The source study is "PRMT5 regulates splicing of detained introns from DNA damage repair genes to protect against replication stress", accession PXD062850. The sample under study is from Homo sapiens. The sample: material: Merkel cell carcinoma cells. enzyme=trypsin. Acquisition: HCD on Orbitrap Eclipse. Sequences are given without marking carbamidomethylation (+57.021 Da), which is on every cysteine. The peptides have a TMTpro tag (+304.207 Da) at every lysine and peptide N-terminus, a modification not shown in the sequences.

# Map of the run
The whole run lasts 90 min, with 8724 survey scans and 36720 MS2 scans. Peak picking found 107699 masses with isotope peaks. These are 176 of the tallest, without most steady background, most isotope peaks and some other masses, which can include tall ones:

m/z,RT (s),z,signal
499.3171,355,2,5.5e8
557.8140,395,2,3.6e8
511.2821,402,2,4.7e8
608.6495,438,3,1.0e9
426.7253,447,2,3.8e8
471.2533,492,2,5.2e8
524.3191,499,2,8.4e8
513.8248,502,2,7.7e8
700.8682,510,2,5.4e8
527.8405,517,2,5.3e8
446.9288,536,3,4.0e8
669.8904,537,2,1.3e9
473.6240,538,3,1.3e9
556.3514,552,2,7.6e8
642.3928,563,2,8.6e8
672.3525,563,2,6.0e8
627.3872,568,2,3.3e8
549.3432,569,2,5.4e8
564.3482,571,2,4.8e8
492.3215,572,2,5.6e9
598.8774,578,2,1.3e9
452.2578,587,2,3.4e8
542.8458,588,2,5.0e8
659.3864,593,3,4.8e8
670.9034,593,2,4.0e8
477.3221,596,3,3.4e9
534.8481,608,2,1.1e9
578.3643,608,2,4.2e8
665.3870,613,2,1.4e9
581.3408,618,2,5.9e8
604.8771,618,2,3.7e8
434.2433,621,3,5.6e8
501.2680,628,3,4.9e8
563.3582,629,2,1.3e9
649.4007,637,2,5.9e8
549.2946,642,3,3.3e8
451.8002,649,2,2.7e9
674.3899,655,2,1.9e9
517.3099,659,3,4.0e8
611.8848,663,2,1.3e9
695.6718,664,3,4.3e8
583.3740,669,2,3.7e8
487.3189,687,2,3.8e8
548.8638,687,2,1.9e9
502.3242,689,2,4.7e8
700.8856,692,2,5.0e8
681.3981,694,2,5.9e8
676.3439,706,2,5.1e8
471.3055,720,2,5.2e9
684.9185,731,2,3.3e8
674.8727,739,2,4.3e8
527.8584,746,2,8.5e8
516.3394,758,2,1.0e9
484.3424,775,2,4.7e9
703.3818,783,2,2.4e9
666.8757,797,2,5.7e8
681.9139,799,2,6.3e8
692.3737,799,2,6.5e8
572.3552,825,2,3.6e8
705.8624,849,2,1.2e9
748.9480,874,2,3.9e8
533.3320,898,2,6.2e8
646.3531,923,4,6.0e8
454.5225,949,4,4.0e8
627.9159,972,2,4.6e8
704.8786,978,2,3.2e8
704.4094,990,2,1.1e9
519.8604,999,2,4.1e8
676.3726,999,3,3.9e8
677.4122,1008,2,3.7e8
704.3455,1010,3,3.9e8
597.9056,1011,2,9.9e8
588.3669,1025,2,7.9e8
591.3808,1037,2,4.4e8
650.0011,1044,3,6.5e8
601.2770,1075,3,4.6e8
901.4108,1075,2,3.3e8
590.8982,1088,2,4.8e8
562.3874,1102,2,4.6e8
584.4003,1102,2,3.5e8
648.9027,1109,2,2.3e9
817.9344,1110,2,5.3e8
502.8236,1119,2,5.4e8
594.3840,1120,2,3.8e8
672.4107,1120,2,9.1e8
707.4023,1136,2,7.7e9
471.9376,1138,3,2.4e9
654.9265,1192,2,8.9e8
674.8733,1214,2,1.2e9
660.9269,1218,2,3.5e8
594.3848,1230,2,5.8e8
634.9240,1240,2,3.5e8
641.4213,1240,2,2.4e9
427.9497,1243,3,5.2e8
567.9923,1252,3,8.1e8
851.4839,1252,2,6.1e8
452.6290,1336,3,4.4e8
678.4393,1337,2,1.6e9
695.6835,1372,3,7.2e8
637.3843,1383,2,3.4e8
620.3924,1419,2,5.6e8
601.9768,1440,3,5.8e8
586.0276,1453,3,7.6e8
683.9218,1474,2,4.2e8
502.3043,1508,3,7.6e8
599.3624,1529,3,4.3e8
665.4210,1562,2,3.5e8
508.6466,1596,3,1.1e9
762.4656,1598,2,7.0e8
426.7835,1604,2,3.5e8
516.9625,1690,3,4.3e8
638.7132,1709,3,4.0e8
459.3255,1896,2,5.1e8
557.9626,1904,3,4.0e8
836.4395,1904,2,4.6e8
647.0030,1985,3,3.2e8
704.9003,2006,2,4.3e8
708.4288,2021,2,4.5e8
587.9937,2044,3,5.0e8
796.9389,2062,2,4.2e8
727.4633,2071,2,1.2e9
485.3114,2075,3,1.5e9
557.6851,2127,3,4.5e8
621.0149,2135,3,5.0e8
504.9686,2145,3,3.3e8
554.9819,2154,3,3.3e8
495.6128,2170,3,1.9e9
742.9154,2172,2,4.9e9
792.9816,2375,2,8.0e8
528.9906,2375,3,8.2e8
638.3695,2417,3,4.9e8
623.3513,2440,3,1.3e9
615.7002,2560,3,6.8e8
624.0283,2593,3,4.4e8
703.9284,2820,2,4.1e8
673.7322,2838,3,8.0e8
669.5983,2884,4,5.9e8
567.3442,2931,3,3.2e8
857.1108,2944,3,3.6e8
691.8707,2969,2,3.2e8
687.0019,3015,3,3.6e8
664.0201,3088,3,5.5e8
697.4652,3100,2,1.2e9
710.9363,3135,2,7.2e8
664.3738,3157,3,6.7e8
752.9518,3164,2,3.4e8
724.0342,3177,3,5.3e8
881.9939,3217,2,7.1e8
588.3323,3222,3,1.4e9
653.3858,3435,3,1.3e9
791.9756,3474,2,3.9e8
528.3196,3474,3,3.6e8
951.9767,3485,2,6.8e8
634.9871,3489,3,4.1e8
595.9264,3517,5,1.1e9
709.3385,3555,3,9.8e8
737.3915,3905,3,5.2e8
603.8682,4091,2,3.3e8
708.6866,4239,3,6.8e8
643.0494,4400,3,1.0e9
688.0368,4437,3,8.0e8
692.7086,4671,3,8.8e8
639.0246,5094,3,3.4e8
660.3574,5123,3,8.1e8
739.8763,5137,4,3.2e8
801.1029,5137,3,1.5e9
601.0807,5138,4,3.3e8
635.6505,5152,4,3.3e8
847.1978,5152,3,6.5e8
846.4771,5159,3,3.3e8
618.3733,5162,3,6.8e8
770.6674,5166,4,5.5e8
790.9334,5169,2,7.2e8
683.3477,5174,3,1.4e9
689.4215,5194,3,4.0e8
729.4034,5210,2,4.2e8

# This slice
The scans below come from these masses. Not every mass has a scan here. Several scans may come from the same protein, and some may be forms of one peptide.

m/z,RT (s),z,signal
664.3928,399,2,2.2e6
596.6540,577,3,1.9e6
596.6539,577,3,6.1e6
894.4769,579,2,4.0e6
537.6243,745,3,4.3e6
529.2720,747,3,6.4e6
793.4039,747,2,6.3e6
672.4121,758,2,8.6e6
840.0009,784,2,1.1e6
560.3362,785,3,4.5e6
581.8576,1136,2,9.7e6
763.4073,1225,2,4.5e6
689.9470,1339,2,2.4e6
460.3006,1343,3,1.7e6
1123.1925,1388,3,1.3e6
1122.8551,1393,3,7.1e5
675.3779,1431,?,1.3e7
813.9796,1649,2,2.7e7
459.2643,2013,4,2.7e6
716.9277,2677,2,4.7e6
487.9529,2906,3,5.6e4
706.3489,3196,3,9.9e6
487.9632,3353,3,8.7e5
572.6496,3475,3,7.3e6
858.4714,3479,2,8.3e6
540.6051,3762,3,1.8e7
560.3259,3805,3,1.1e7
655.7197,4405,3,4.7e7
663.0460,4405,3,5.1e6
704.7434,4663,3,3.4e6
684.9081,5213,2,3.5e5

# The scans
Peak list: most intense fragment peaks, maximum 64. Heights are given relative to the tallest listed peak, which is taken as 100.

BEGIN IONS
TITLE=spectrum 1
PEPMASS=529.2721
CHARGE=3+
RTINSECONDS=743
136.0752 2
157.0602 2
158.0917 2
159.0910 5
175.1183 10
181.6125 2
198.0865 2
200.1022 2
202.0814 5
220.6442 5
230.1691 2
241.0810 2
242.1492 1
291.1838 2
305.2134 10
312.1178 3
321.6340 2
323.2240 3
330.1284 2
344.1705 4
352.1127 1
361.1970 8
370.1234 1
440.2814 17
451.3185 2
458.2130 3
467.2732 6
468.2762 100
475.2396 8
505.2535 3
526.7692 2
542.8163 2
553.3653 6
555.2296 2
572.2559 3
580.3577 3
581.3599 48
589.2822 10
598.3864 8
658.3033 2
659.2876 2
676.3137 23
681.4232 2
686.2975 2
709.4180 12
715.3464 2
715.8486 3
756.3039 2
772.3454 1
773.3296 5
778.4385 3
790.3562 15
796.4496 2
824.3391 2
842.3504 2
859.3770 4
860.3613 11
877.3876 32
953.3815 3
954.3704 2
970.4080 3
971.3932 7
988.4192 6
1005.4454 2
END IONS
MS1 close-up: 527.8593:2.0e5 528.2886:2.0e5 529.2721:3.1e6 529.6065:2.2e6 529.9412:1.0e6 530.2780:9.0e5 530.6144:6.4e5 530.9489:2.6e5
Labelled peaks: {"175.1183": "y1 +R", "361.1970": "y2 +W", "475.2396": "y3 +N", "589.2822": "y4 +N", "676.3137": "y5 +S", "790.3562": "y6 +N", "877.3876": "y7 +S", "1005.4454": "y8 +Q", "468.2762": "b1 +Y", "581.3599": "b2 +L", "709.4180": "b3 +Q", "796.4496": "b4 +S", "158.0917": "y1-NH3", "344.1705": "y2-NH3", "458.2130": "y3-NH3", "572.2559": "y4-NH3", "658.3033": "y5-H2O", "659.2876": "y5-NH3", "772.3454": "y6-H2O", "773.3296": "y6-NH3", "859.3770": "y7-H2O", "860.3613": "y7-NH3", "988.4192": "y8-NH3", "778.4385": "b4-H2O", "440.2814": "a1", "553.3653": "a2", "681.4232": "a3", "202.0814": "int(SN)", "242.1492": "int(LQ)", "136.0752": "Y immonium", "159.0910": "W immonium", "305.2134": "tag ion"}
ID: YLQSNSNNWR
Match confidence: 99%

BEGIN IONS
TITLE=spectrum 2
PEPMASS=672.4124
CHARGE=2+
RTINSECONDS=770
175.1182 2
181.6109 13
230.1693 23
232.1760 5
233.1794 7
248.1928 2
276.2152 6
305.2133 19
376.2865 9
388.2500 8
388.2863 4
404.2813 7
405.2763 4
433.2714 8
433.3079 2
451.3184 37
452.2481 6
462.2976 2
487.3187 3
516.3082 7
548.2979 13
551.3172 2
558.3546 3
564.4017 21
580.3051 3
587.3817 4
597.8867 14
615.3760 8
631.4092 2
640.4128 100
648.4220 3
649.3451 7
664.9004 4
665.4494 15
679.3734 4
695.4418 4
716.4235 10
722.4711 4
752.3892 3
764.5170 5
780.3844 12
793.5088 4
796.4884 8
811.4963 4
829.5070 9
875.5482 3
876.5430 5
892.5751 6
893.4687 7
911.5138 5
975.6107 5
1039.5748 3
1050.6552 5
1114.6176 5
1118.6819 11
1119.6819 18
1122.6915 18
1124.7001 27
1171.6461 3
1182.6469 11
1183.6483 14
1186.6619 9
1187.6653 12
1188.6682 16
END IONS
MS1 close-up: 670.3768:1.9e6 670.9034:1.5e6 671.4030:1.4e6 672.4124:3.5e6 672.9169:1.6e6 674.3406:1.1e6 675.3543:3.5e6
Labelled peaks: {"451.3184": "y1 +K", "564.4017": "y2 +L", "665.4494": "y3 +T", "722.4711": "y4 +G", "793.5088": "y5 +A", "404.2813": "b1 +V", "551.3172": "b2 +M[+15.9949]", "679.3734": "b4 +AG", "433.3079": "y1-H2O", "648.4220": "y3-NH3", "388.2500": "y5-H2O^2+", "876.5430": "y6-CH4SO", "487.3187": "b2-CH4SO", "558.3546": "b3-CH4SO", "615.3760": "b4-CH4SO", "716.4235": "b5-CH4SO", "829.5070": "b6-CH4SO", "376.2865": "a1", "640.4128": "p-CH4SO^2+", "305.2133": "tag ion"}
ID: VM[+15.9949]AGTLK
Match confidence: 98%

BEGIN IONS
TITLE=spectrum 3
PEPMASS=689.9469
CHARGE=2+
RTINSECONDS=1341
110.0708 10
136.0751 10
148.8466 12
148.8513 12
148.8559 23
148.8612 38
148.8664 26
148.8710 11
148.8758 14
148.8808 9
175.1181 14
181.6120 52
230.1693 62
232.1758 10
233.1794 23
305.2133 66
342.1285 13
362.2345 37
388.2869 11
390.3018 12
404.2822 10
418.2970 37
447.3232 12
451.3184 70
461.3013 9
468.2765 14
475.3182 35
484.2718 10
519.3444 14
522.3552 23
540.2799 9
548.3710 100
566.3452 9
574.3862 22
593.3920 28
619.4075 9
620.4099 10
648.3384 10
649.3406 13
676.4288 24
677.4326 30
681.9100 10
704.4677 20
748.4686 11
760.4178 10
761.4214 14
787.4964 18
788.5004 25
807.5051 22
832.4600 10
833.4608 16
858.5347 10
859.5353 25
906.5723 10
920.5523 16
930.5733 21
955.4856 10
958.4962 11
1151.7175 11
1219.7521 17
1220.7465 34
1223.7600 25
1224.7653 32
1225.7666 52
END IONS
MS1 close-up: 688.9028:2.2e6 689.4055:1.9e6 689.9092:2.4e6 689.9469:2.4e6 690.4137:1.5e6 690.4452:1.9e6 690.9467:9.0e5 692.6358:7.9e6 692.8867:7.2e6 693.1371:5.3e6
Labelled peaks: {"451.3184": "y1 +K", "676.4288": "y3 +PQ", "418.2970": "b1 +I", "519.3444": "b2 +T", "390.3018": "a1", "305.2133": "tag ion"}
ID: ITIAPQK
Match confidence: 90%

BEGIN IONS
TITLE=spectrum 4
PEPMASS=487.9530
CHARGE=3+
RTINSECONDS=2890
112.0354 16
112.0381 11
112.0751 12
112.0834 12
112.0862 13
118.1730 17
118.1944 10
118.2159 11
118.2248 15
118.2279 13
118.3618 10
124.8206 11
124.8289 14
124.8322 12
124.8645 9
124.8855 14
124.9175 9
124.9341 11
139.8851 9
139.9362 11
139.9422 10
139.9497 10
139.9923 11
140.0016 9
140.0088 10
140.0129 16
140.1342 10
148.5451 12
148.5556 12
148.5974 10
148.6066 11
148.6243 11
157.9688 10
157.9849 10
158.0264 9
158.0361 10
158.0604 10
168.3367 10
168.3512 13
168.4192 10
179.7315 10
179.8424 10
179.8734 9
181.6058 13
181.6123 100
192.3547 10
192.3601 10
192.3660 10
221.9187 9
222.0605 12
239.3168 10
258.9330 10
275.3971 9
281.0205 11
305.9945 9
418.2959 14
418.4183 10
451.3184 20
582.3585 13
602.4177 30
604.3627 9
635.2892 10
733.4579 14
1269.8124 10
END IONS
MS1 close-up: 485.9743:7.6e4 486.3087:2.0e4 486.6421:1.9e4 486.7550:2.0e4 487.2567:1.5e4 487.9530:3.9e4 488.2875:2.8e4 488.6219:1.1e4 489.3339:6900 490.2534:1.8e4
Labelled peaks: {"451.3184": "y1 +K", "582.3585": "y2 +M", "418.2959": "b1 +L", "602.4177": "b3 +AI", "733.4579": "b4 +M"}
ID: LAIMM[+15.9949]MK
Match confidence: 85%

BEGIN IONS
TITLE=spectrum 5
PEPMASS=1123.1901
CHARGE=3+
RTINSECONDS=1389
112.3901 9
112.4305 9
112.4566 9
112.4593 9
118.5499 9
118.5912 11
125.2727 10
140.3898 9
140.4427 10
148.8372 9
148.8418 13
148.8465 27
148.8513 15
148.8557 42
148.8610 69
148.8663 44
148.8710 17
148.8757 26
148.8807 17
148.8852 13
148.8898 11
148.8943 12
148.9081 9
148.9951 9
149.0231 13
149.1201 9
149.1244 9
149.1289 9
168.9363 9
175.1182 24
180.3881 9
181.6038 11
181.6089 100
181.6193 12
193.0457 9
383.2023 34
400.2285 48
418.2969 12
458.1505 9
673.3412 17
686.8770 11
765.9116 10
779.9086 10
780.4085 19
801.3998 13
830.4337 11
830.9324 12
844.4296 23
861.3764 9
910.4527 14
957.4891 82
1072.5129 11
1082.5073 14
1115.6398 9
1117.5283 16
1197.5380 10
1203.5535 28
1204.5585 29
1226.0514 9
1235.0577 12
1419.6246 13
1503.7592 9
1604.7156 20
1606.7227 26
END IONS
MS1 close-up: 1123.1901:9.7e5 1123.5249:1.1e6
Labelled peaks: {"175.1182": "y1 +R", "400.2285": "y3 +PQ", "673.3412": "y5 +CI", "801.3998": "y6 +Q", "957.4891": "y8 +GV", "1072.5129": "y9 +D", "1203.5535": "y10 +M", "1419.6246": "y12 +TD", "418.2969": "b1 +I", "1115.6398": "b7", "686.8770": "b9^2+ +QE", "779.9086": "b11^2+ +GE", "844.4296": "b12^2+ +E", "1082.5073": "b16^2+", "383.2023": "y3-NH3", "780.4085": "b11^2+ M+1", "1204.5585": "y10 M+1"}
ID: IQRPNTTQEGEEMETDMDGVQCIPQR isolated at M+1
Match confidence: 99%

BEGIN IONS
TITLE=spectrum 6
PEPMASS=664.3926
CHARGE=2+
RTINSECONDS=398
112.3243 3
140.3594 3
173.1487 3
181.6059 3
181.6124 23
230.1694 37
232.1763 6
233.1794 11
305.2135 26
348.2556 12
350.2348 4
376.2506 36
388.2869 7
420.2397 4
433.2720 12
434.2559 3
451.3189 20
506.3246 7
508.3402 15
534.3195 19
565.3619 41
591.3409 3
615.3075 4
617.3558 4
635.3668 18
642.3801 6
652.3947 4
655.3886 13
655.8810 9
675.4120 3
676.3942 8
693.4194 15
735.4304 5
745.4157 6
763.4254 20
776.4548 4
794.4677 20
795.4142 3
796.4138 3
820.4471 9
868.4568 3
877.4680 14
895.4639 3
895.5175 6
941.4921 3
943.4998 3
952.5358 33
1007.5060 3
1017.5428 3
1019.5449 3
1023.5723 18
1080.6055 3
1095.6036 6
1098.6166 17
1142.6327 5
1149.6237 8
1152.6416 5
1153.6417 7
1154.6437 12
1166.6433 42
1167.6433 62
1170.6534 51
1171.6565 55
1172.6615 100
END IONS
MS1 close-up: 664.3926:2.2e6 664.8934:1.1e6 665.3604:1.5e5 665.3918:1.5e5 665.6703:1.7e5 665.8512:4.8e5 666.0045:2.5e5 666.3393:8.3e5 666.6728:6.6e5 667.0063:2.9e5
Labelled peaks: {"451.3189": "y1 +K", "508.3402": "y2 +G", "565.3619": "y3 +G", "693.4194": "y4 +Q", "794.4677": "y5 +T", "895.5175": "y6 +T", "952.5358": "y7 +G", "376.2506": "b1 +A", "433.2720": "b2 +G", "534.3195": "b3 +T", "635.3668": "b4 +T", "763.4254": "b5 +Q", "820.4471": "b6 +G", "877.4680": "b7 +G", "675.4120": "y4-H2O", "676.3942": "y4-NH3", "776.4548": "y5-H2O", "617.3558": "b4-H2O", "745.4157": "b5-H2O", "348.2556": "a1", "506.3246": "a3", "735.4304": "a5", "655.3886": "p-H2O^2+", "655.8810": "p-NH3^2+", "305.2135": "tag ion"}
ID: AGTTQGGK
Match confidence: 99%

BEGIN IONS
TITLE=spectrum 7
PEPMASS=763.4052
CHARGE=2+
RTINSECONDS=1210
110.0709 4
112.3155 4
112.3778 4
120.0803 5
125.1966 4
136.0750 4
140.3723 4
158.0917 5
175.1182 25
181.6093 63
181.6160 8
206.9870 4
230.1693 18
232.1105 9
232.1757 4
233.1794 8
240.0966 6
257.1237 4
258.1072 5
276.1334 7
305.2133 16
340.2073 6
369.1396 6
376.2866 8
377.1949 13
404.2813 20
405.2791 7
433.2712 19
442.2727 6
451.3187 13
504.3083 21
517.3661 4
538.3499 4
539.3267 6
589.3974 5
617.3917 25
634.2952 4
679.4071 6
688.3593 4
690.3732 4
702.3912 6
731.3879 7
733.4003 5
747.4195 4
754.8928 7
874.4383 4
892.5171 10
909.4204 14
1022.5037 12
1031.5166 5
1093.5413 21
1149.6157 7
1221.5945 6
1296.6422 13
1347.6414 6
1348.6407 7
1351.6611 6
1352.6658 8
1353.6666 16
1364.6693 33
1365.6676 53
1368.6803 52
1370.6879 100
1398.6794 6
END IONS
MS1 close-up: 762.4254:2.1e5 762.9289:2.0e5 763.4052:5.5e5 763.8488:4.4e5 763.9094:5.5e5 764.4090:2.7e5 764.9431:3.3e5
Labelled peaks: {"175.1182": "y1 +R", "377.1949": "y3 +MA", "634.2952": "y5 +QE", "909.4204": "y7 +FQ", "1022.5037": "y8 +L", "1093.5413": "y9 +A", "433.2712": "b1 +Q", "504.3083": "b2 +A", "617.3917": "b3 +L", "892.5171": "b5 +FQ", "1149.6157": "b7 +QE", "158.0917": "y1-NH3", "405.2791": "a1", "589.3974": "a3", "754.8928": "p-NH3^2+", "120.0803": "F immonium", "305.2133": "tag ion"}
ID: QALFQQEMAR
Match confidence: 99%

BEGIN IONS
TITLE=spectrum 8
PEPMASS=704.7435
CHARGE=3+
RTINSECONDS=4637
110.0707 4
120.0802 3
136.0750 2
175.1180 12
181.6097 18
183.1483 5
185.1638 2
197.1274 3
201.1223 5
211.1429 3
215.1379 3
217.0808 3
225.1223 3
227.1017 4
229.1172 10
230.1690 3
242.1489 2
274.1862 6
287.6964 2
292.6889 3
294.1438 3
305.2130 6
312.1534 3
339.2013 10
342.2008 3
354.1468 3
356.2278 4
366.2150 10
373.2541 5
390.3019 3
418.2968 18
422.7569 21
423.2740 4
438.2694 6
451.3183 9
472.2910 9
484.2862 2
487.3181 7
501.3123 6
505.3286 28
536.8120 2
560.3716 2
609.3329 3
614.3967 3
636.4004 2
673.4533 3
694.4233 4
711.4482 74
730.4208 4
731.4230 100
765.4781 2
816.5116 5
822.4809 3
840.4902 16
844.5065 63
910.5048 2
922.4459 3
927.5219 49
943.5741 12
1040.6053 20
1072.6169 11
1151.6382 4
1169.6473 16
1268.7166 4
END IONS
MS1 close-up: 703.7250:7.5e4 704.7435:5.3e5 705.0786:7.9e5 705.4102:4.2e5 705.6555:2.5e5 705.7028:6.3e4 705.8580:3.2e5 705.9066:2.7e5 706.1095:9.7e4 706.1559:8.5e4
Labelled peaks: {"175.1180": "y1 +R", "274.1862": "y2 +V", "373.2541": "y3 +V", "501.3123": "y4 +Q", "614.3967": "y5 +L", "711.4482": "y6 +P", "356.2278": "y6^2+", "840.4902": "y7 +E", "927.5219": "y8 +S", "1040.6053": "y9 +L", "1169.6473": "y10 +E", "1268.7166": "y11 +V", "418.2968": "b1 +L", "505.3286": "b2 +S", "731.4230": "b4 +PE", "844.5065": "b5 +I", "943.5741": "b6 +V", "1072.6169": "b7 +E", "484.2862": "y4-NH3", "694.4233": "y6-NH3", "822.4809": "y7-H2O", "1151.6382": "y10-H2O", "487.3181": "b2-H2O", "390.3019": "a1", "816.5116": "a5", "183.1483": "int(PL-CO)", "201.1223": "int(LS)", "211.1429": "int(PL)", "217.0808": "int(SE)", "227.1017": "int(PE)", "229.1172": "int(VE)", "242.1489": "int(LQ)", "339.2013": "int(PLQ)", "342.2008": "int(EIV)", "438.2694": "int(PLQV)", "305.2130": "tag ion"}
ID: LSPEIVELSEPLQVVR
Match confidence: 99%

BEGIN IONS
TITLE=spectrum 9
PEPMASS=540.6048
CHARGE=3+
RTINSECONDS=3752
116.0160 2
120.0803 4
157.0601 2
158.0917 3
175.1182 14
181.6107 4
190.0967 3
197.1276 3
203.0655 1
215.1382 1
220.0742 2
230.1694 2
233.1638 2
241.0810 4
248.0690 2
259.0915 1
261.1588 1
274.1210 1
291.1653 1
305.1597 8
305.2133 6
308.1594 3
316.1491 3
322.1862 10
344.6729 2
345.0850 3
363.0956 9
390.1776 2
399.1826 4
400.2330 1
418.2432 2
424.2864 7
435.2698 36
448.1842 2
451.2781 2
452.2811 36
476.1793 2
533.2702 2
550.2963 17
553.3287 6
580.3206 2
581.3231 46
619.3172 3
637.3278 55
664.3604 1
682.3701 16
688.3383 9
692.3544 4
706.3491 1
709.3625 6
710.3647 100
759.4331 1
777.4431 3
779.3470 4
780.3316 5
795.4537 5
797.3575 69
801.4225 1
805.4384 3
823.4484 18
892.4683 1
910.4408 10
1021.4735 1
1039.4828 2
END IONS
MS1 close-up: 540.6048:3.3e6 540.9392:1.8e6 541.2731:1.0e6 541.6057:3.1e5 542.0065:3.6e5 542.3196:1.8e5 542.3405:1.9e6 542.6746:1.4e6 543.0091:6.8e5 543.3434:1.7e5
Labelled peaks: {"175.1182": "y1 +R", "322.1862": "y2 +F", "435.2698": "y3 +L", "550.2963": "y4 +D", "637.3278": "y5 +S", "797.3575": "y6 +C", "399.1826": "y6^2+", "910.4408": "y7 +L", "1039.4828": "y8 +E", "452.2811": "b1 +F", "581.3231": "b2 +E", "710.3647": "b3 +E", "823.4484": "b4 +L", "158.0917": "y1-NH3", "305.1597": "y2-NH3", "418.2432": "y3-NH3", "533.2702": "y4-NH3", "619.3172": "y5-H2O", "779.3470": "y6-H2O", "780.3316": "y6-NH3", "390.1776": "y6-H2O^2+", "1021.4735": "y8-H2O", "692.3544": "b3-H2O", "805.4384": "b4-H2O", "424.2864": "a1", "553.3287": "a2", "682.3701": "a3", "795.4537": "a4", "203.0655": "int(SD)", "220.0742": "int(CS-CO)", "233.1638": "int(LF-CO)", "241.0810": "int(EE-H2O)", "248.0690": "int(CS)", "259.0915": "int(EE)", "261.1588": "int(LF)", "274.1210": "int(LC)", "316.1491": "int(SDL)", "345.0850": "int(CSD-H2O)", "363.0956": "int(CSD)", "476.1793": "int(LCSD)", "120.0803": "F immonium", "305.2133": "tag ion"}
ID: FEELCSDLFR
Match confidence: 99%

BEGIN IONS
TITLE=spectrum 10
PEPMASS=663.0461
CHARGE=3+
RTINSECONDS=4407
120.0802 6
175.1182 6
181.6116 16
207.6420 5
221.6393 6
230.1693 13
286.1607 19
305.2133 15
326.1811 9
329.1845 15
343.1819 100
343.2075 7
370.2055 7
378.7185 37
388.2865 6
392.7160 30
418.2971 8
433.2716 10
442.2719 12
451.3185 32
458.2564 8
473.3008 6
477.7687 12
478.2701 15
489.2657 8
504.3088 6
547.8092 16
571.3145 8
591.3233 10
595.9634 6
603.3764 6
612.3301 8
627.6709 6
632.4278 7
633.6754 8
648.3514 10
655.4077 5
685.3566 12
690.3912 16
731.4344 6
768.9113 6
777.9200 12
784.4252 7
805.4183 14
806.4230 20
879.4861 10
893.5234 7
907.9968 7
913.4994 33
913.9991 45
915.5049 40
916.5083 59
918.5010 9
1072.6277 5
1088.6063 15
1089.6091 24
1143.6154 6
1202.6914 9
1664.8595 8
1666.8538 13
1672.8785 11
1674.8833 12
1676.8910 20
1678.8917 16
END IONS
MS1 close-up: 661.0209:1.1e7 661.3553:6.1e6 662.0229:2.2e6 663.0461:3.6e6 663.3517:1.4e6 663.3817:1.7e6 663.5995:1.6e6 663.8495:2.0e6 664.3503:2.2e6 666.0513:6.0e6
Labelled peaks: {"451.3185": "y1 +K", "915.5049": "y5", "458.2564": "y5^2+", "1143.6154": "y7 +LD", "433.2716": "b1 +Q", "504.3088": "b2 +A", "603.3764": "b3 +V", "731.4344": "b4 +Q", "1072.6277": "b7 +ILD", "305.2133": "tag ion"}
ID: QAVQILDELAEK with a sodium ion in place of a proton (+21.982 Da) (unlocalised)
Match confidence: 40%

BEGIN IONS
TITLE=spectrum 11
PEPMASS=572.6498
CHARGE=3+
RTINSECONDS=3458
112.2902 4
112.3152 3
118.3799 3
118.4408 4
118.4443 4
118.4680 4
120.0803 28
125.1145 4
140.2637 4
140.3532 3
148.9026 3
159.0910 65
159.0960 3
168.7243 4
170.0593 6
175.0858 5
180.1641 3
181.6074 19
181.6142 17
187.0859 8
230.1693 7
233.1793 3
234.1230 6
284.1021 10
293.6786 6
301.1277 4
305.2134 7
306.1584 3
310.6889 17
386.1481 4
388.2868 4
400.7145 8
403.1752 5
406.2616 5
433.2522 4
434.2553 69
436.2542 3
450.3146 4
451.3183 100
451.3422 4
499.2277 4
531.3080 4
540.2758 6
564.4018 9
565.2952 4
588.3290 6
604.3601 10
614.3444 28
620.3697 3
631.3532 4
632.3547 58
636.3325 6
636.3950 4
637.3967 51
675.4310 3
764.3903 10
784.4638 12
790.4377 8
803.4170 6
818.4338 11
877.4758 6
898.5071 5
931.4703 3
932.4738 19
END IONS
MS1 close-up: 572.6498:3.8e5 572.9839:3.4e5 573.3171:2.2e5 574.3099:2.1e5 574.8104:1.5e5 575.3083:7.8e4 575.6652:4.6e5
Labelled peaks: {"451.3183": "y1 +K", "637.3967": "y2 +W", "784.4638": "y3 +F", "898.5071": "y4 +N", "434.2553": "b1 +E", "531.3080": "b2 +P", "632.3547": "b3 +T", "818.4338": "b4 +W", "932.4738": "b5 +N", "620.3697": "y2-NH3", "310.6889": "y2-NH3^2+", "614.3444": "b3-H2O", "406.2616": "a1", "604.3601": "a3", "790.4377": "a4", "301.1277": "int(WN)", "499.2277": "int(PTWN)", "120.0803": "F immonium", "159.0910": "W immonium", "305.2134": "tag ion"}
ID: EPTWNFWK
Match confidence: 99%

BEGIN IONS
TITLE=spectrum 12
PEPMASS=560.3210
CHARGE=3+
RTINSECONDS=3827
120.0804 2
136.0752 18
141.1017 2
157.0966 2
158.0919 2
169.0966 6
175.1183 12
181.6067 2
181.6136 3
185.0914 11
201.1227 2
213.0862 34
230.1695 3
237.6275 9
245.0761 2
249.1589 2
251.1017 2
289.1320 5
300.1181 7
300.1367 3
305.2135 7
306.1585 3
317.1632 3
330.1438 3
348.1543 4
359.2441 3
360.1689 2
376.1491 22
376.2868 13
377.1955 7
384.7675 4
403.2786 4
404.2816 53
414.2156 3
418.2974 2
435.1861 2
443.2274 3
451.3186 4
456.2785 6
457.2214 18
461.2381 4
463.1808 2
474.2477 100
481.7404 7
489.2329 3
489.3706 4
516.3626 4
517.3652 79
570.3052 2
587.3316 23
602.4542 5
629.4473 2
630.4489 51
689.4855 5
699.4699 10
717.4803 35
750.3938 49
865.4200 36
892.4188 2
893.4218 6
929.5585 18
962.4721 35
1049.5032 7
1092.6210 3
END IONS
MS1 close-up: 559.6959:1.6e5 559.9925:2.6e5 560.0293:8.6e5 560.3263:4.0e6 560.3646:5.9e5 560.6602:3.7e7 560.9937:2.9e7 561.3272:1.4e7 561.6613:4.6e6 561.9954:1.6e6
Labelled peaks: {"175.1183": "y1 +R", "306.1585": "y2 +M", "377.1955": "y3 +A", "474.2477": "y4 +P", "237.6275": "y4^2+", "587.3316": "y5 +L", "750.3938": "y6 +Y", "865.4200": "y7 +D", "962.4721": "y8 +P", "481.7404": "y8^2+", "1049.5032": "y9 +S", "404.2816": "b1 +V", "517.3652": "b2 +L", "630.4489": "b3 +L", "717.4803": "b4 +S", "929.5585": "b6 +PD", "1092.6210": "b7 +Y", "158.0919": "y1-NH3", "289.1320": "y2-NH3", "360.1689": "y3-NH3", "457.2214": "y4-NH3", "570.3052": "y5-NH3", "699.4699": "b4-H2O", "376.2868": "a1", "489.3706": "a2", "602.4542": "a3", "689.4855": "a4", "141.1017": "int(PA-CO)", "157.0966": "int(SP-CO)", "169.0966": "int(PA)", "185.0914": "int(SP)", "201.1227": "int(LS)", "213.0862": "int(PD)", "300.1181": "int(SPD)", "300.1367": "int(PAM)", "376.1491": "int(PDY)", "463.1808": "int(SPDY)", "489.2329": "int(PDYL)", "136.0752": "Y immonium", "305.2135": "tag ion"}
ID: VLLSPDYLPAMR
Match confidence: 99%

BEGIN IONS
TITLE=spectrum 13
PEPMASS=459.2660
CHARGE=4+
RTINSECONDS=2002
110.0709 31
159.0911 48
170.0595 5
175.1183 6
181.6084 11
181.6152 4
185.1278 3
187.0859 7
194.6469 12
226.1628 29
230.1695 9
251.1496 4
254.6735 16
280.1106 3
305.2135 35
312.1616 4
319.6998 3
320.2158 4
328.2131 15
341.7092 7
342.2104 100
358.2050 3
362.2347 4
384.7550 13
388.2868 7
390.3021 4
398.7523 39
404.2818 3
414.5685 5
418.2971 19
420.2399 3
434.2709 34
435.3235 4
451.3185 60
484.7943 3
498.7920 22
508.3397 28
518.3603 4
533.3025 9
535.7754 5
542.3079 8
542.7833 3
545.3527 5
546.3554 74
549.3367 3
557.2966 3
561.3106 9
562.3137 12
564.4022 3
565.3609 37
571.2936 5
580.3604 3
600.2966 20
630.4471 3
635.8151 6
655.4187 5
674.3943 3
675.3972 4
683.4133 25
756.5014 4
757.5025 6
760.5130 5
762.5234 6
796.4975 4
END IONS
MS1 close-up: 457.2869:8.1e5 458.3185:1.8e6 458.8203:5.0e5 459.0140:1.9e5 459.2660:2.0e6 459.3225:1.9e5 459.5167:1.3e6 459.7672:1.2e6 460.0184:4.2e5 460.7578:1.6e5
Labelled peaks: {"451.3185": "y1 +K", "226.1628": "y1^2+", "508.3397": "y2 +G", "254.6735": "y2^2+", "565.3609": "y3 +G", "418.2971": "b1 +L", "546.3554": "b2 +Q", "683.4133": "b3 +H", "342.2104": "b3^2+", "796.4975": "b4 +L", "398.7523": "b4^2+", "434.2709": "b5^2+ +A", "498.7920": "b6^2+ +E", "542.3079": "b7^2+ +S", "533.3025": "b7-H2O^2+", "390.3021": "a1", "518.3603": "a2", "655.4187": "a3", "185.1278": "int(LA)", "251.1496": "int(HL)", "110.0709": "H immonium", "159.0911": "W immonium", "305.2135": "tag ion"}
ID: LQHLAESWGGK
Match confidence: 99%

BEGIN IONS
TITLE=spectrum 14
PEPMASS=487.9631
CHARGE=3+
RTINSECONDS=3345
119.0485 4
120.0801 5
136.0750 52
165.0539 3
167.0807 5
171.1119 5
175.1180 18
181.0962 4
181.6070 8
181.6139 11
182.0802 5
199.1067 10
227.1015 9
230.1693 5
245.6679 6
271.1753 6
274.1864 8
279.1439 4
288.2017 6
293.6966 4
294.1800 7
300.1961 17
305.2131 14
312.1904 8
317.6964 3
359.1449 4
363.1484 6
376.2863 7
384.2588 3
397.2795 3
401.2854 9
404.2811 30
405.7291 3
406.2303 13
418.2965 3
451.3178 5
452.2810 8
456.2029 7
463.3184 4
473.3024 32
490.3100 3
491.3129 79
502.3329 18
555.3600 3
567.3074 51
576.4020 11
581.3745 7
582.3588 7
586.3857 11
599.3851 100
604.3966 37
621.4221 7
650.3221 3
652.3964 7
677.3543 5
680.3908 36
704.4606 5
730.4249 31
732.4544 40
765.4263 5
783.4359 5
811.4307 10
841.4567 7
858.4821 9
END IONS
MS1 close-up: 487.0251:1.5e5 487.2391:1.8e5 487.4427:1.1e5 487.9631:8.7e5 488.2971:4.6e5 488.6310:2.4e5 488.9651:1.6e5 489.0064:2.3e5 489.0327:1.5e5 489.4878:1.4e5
Labelled peaks: {"175.1180": "y1 +R", "288.2017": "y2 +I", "401.2854": "y3 +I", "502.3329": "y4 +T", "599.3851": "y5 +P", "300.1961": "y5^2+", "730.4249": "y6 +M", "858.4821": "y7 +Q", "404.2811": "b1 +V", "491.3129": "b2 +S", "604.3966": "b3 +I", "732.4544": "b4 +Q", "271.1753": "y2-NH3", "384.2588": "y3-NH3", "581.3745": "y5-H2O", "582.3588": "y5-NH3", "841.4567": "y7-NH3", "473.3024": "b2-H2O", "586.3857": "b3-H2O", "376.2863": "a1", "463.3184": "a2", "576.4020": "a3", "704.4606": "a4", "171.1119": "int(PT-CO)", "181.0962": "int(PT-H2O)", "199.1067": "int(PT)", "294.1800": "int(PTI-H2O)", "312.1904": "int(PTI)", "305.2131": "tag ion"}
ID: VSIQMPTIIR
Match confidence: 99%

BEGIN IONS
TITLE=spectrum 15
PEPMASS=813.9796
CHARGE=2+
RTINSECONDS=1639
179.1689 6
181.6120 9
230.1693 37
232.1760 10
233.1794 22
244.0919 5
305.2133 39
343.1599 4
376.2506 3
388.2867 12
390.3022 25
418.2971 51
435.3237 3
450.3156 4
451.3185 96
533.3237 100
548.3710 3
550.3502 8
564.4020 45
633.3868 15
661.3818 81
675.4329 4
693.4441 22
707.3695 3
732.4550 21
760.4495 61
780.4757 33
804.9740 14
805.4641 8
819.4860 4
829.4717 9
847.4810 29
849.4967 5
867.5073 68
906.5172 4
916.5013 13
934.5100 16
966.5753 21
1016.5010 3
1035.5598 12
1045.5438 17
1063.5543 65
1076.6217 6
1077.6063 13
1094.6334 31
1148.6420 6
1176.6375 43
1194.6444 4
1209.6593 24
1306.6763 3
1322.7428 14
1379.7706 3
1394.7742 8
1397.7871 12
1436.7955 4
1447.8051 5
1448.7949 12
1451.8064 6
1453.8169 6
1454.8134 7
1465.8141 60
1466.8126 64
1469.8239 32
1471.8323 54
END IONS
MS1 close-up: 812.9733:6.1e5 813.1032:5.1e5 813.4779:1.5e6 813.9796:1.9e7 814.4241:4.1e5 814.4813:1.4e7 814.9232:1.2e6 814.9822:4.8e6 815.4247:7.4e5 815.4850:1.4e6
Labelled peaks: {"451.3185": "y1 +K", "564.4020": "y2 +I", "693.4441": "y3 +E", "780.4757": "y4 +S", "867.5073": "y5 +S", "966.5753": "y6 +V", "1094.6334": "y7 +Q", "1209.6593": "y8 +D", "418.2971": "b1 +L", "533.3237": "b2 +D", "661.3818": "b3 +Q", "760.4495": "b4 +V", "847.4810": "b5 +S", "934.5100": "b6 +S", "1063.5543": "b7 +E", "1176.6375": "b8 +I", "675.4329": "y3-H2O", "849.4967": "y5-H2O", "1076.6217": "y7-H2O", "1077.6063": "y7-NH3", "829.4717": "b5-H2O", "916.5013": "b6-H2O", "1045.5438": "b7-H2O", "390.3022": "a1", "633.3868": "a3", "732.4550": "a4", "819.4860": "a5", "906.5172": "a6", "1035.5598": "a7", "1148.6420": "a8", "804.9740": "p-H2O^2+", "805.4641": "p-NH3^2+", "244.0919": "int(DQ)", "343.1599": "int(DQV)", "305.2133": "tag ion"}
ID: LDQVSSEIK
Match confidence: 99%

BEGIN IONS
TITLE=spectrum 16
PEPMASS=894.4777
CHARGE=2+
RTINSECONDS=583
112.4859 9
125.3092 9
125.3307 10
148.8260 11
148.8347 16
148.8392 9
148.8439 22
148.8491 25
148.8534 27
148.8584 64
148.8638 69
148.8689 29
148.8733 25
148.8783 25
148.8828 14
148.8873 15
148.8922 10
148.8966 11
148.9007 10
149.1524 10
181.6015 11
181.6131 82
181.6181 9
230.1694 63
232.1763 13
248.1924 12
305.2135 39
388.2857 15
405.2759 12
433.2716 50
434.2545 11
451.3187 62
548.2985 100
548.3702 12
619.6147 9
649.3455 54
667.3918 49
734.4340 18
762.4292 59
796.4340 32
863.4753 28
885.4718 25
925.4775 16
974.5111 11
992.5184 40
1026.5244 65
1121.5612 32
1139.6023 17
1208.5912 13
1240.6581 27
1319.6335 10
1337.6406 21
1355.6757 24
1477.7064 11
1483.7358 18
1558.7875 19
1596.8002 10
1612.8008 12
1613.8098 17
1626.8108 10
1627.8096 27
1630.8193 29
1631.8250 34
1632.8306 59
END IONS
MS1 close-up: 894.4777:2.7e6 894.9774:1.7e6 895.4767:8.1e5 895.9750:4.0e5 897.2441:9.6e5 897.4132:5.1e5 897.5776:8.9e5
Labelled peaks: {"451.3187": "y1 +K", "667.3918": "y3 +SE", "796.4340": "y4 +E", "925.4775": "y5 +E", "1026.5244": "y6 +T", "1139.6023": "y7 +I", "1240.6581": "y8 +T", "1355.6757": "y9 +D", "433.2716": "b1 +Q", "548.2985": "b2 +D", "649.3455": "b3 +T", "762.4292": "b4 +I", "863.4753": "b5 +T", "992.5184": "b6 +E", "1121.5612": "b7 +E", "1208.5912": "b8 +S", "1337.6406": "b9 +E", "974.5111": "b6-H2O", "1319.6335": "b9-H2O", "405.2759": "a1", "734.4340": "a4", "885.4718": "p-H2O^2+", "305.2135": "tag ion"}
ID: QDTITEESEK
Match confidence: 99%

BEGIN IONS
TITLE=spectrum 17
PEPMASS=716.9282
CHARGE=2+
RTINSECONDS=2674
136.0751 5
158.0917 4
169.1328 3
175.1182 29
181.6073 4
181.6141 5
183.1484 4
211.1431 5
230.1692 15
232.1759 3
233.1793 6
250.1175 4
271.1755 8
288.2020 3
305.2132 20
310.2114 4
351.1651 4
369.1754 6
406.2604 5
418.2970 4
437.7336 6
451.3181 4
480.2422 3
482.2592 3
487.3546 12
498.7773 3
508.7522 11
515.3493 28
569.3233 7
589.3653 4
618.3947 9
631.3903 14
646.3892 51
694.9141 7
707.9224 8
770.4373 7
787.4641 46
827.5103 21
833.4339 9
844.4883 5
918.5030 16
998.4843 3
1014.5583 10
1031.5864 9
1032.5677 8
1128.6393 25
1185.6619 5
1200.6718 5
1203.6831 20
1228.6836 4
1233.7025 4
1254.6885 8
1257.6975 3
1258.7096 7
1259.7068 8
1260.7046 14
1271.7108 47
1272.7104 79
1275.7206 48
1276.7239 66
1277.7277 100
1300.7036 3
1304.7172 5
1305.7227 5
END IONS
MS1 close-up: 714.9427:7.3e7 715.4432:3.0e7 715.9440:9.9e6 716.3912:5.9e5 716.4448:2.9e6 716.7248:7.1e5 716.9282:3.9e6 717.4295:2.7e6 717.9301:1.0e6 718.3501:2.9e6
Labelled peaks: {"175.1182": "y1 +R", "288.2020": "y2 +L", "589.3653": "y5 +STI", "787.4641": "y7 +PT", "918.5030": "y8 +M", "1031.5864": "y9 +L", "515.3493": "b2 +PL", "646.3892": "b3 +M", "844.4883": "b5 +PT", "1032.5677": "b7 +ST", "158.0917": "y1-NH3", "271.1755": "y2-NH3", "770.4373": "y7-NH3", "1014.5583": "b7-H2O", "487.3546": "a2", "618.3947": "a3", "707.9224": "p-H2O^2+", "305.2132": "tag ion"}
ID: PLMPTSTILR
Match confidence: 99%

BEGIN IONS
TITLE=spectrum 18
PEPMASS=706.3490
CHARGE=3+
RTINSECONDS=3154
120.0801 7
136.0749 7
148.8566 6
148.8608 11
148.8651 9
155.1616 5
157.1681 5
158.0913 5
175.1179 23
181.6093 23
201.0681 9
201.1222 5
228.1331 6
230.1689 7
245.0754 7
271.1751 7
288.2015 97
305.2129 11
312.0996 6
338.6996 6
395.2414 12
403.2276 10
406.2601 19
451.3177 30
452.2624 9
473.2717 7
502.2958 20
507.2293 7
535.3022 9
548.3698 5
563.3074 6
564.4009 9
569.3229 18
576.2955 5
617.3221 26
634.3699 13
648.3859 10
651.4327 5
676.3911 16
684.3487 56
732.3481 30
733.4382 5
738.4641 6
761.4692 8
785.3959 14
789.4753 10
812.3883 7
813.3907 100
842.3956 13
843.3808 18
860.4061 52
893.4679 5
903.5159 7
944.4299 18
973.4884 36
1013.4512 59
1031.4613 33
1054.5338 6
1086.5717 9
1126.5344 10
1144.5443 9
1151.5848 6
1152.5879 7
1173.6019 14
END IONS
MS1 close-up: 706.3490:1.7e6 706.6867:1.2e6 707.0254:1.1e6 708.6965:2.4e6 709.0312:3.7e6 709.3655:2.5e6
Labelled peaks: {"175.1179": "y1 +R", "288.2015": "y2 +L", "403.2276": "y3 +D", "502.2958": "y4 +V", "617.3221": "y5 +D", "732.3481": "y6 +D", "860.4061": "y7 +Q", "973.4884": "y8 +I", "1086.5717": "y9 +L", "1173.6019": "y10 +S", "406.2601": "b1 +T", "569.3229": "b2 +Y", "684.3487": "b3 +D", "813.3907": "b4 +E", "944.4299": "b5 +M", "1031.4613": "b6 +S", "1144.5443": "b7 +L", "158.0913": "y1-NH3", "271.1751": "y2-NH3", "842.3956": "y7-H2O", "843.3808": "y7-NH3", "1013.4512": "b6-H2O", "1126.5344": "b7-H2O", "785.3959": "a4", "201.1222": "int(SL)", "245.0754": "int(DE)", "136.0749": "Y immonium", "305.2129": "tag ion"}
ID: TYDEMSLIQDDVDLR
Match confidence: 99%

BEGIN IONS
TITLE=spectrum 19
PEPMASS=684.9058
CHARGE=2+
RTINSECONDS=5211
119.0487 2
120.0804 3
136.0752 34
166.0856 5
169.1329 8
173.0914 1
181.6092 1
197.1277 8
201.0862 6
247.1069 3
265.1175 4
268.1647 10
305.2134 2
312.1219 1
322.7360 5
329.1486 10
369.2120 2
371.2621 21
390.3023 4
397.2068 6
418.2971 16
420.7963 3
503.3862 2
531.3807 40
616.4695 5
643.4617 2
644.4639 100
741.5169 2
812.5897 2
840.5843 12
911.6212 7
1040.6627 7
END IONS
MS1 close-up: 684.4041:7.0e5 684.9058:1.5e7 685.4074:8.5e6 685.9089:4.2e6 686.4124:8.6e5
Labelled peaks: {"166.0856": "y1 +F", "329.1486": "y2 +Y", "418.2971": "b1 +L", "531.3807": "b2 +L", "644.4639": "b3 +L", "741.5169": "b4 +P", "840.5843": "b5 +V", "911.6212": "b6 +A", "1040.6627": "b7 +E", "390.3023": "a1", "503.3862": "a2", "616.4695": "a3", "812.5897": "a5", "169.1329": "int(PV-CO)", "173.0914": "int(AE-CO)", "197.1277": "int(PV)", "201.0862": "int(AE)", "268.1647": "int(PVA)", "397.2068": "int(PVAE)", "120.0804": "F immonium", "136.0752": "Y immonium", "305.2134": "tag ion"}
ID: LLLPVAEYF
Match confidence: 99%

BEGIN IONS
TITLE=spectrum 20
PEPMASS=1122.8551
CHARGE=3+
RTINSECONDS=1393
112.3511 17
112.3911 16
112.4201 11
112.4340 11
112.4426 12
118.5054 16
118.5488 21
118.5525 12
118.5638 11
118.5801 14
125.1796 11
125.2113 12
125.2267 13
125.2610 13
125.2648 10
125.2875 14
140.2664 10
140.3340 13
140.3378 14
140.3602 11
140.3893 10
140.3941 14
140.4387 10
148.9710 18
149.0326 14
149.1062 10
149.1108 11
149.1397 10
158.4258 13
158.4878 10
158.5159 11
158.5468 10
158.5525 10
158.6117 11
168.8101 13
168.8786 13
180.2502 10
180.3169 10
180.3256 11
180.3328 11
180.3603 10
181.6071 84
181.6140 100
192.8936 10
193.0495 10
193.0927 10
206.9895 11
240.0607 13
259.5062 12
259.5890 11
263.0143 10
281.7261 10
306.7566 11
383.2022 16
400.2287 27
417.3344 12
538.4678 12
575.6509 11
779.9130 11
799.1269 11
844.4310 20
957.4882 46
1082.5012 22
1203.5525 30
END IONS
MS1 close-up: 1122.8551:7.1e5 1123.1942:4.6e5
Labelled peaks: {"400.2287": "y3 +PQR", "957.4882": "y8", "1203.5525": "y10 +MD", "779.9130": "b11^2+", "844.4310": "b12^2+ +E", "1082.5012": "b16^2+", "383.2022": "y3-NH3"}
ID: IQRPNTTQEGEEMETDMDGVQCIPQR
Match confidence: 60%

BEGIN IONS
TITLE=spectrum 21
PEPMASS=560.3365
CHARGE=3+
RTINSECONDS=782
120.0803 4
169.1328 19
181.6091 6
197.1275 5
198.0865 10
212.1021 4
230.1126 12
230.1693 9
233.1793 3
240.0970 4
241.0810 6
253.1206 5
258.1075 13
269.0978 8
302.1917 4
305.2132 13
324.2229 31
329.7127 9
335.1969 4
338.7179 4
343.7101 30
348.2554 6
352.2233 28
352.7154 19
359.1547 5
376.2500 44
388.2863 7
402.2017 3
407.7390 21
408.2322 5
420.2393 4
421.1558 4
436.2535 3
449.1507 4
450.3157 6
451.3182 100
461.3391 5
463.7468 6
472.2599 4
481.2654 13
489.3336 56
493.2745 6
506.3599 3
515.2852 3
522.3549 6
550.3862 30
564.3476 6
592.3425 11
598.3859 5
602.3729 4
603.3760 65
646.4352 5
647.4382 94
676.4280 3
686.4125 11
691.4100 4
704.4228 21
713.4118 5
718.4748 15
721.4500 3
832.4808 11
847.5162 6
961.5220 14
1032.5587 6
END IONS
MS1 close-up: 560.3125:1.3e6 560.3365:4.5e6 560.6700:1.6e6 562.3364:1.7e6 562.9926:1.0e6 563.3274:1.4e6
Labelled peaks: {"451.3182": "y1 +K", "550.3862": "y2 +V", "647.4382": "y3 +P", "324.2229": "y3^2+", "718.4748": "y4 +A", "847.5162": "y5 +E", "376.2500": "b1 +A", "489.3336": "b2 +I", "603.3760": "b3 +N", "704.4228": "b4 +T", "832.4808": "b5 +Q", "961.5220": "b6 +E", "1032.5587": "b7 +A", "686.4125": "b4-H2O", "348.2554": "a1", "461.3391": "a2", "676.4280": "a4", "169.1328": "int(PV-CO)", "197.1275": "int(PV)", "212.1021": "int(TQ-H2O)", "230.1126": "int(TQ)", "240.0970": "int(QE-H2O)", "258.1075": "int(QE)", "359.1547": "int(TQE)", "305.2132": "tag ion"}
ID: AINTQEAPVK
Match confidence: 99%

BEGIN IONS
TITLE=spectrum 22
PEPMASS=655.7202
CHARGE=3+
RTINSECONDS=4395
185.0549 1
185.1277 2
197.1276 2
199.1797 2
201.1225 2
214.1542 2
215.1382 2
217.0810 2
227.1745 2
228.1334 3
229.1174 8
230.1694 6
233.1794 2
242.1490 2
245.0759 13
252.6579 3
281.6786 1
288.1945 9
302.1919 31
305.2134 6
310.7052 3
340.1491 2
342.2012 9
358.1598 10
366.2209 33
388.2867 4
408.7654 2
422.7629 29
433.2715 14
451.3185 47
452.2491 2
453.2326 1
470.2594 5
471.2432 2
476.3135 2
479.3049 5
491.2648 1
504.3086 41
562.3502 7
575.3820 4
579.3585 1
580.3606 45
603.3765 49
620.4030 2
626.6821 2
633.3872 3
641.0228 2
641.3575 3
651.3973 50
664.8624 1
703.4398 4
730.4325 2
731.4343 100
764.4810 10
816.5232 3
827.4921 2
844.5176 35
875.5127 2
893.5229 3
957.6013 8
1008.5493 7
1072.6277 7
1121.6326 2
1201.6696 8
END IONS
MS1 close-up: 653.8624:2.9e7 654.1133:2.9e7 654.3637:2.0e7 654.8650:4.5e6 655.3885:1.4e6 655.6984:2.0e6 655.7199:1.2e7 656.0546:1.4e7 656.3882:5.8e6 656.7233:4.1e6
Labelled peaks: {"451.3185": "y1 +K", "580.3606": "y2 +E", "651.3973": "y3 +A", "764.4810": "y4 +L", "893.5229": "y5 +E", "1008.5493": "y6 +D", "1121.6326": "y7 +L", "433.2715": "b1 +Q", "504.3086": "b2 +A", "603.3765": "b3 +V", "731.4343": "b4 +Q", "844.5176": "b5 +I", "957.6013": "b6 +L", "1072.6277": "b7 +D", "1201.6696": "b8 +E", "562.3502": "y2-H2O", "281.6786": "y2-H2O^2+", "633.3872": "y3-H2O", "875.5127": "y5-H2O", "827.4921": "b5-NH3", "476.3135": "a2", "575.3820": "a3", "703.4398": "a4", "816.5232": "a5", "185.1277": "int(LA)", "199.1797": "int(IL-CO)", "201.1225": "int(LD-CO)", "214.1542": "int(QI-CO)", "217.0810": "int(DE-CO)", "227.1745": "int(IL)", "228.1334": "int(VQ)", "229.1174": "int(LD)", "242.1490": "int(QI)", "245.0759": "int(DE)", "340.1491": "int(LDE-H2O)", "342.2012": "int(ILD)", "358.1598": "int(LDE)", "470.2594": "int(QILD)", "471.2432": "int(ILDE)", "305.2134": "tag ion"}
ID: QAVQILDELAEK
Match confidence: 99%

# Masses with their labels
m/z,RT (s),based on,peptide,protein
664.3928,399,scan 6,AGTTQGGK,HUWE1
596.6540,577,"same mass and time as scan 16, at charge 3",QDTITEESEK,PCF11
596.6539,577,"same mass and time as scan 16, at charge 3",QDTITEESEK,PCF11
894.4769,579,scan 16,QDTITEESEK,PCF11
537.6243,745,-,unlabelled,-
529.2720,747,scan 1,YLQSNSNNWR,HUWE1
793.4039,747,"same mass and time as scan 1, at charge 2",YLQSNSNNWR,HUWE1
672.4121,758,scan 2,VM[+15.9949]AGTLK,PES1
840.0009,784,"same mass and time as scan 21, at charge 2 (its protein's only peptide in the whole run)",AINTQEAPVK,HIP1R (rests on one peptide)
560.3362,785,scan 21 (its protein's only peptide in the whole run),AINTQEAPVK,HIP1R (rests on one peptide)
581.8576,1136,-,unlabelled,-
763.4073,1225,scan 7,QALFQQEMAR,P4HTM
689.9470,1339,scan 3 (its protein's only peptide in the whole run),ITIAPQK,ANAPC1 (rests on one peptide)
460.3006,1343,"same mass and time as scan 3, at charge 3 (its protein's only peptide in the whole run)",ITIAPQK,ANAPC1 (rests on one peptide)
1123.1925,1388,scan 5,IQRPNTTQEGEEMETDMDGVQCIPQR isolated at M+1,HUWE1
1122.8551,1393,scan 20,IQRPNTTQEGEEMETDMDGVQCIPQR (uncertain),"HUWE1, if the peptide is right"
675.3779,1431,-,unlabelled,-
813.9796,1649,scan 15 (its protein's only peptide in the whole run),LDQVSSEIK,HSD17B12 (rests on one peptide)
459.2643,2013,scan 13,LQHLAESWGGK,HUWE1
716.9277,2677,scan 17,PLMPTSTILR,HUWE1
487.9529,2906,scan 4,LAIMM[+15.9949]MK,PES1
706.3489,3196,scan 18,TYDEMSLIQDDVDLR,P4HTM
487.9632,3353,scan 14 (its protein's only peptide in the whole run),VSIQMPTIIR,ZNF260 (rests on one peptide)
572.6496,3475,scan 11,EPTWNFWK,GPX7
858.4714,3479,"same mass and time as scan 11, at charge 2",EPTWNFWK,GPX7
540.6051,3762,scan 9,FEELCSDLFR,HSPA1A (or a close relative)
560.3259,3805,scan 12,VLLSPDYLPAMR,HUWE1
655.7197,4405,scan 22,QAVQILDELAEK,SH3GL1
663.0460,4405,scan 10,"QAVQILDELAEK and a sodium ion in place of a proton (+21.982 Da), position not fixed by the fragments (only a guess)","SH3GL1, if the peptide is right"
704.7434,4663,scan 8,LSPEIVELSEPLQVVR,P4HTM
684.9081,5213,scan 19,LLLPVAEYF,PES1

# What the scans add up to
- Scans 1, 5, 6, 12, 13 and 17: 6 peptides of E3 ubiquitin-protein ligase HUWE1 (HUWE1, Q7Z6Z7). These scans cover residues 163-173, 479-504, 633-644, 981-988, 1609-1618 and 2064-2073 of its 4374 residues. Scan 20 may belong here too.
- Scans 2, 4 and 19: 3 peptides of Pescadillo homolog (PES1, O00541). These scans cover residues 406-414, 511-517 and 535-541 of its 588 residues.
- Scans 7, 8 and 18: 3 peptides of Transmembrane prolyl 4-hydroxylase (P4HTM, Q9NXG6). These scans cover residues 303-318, 384-398 and 467-476 of its 502 residues.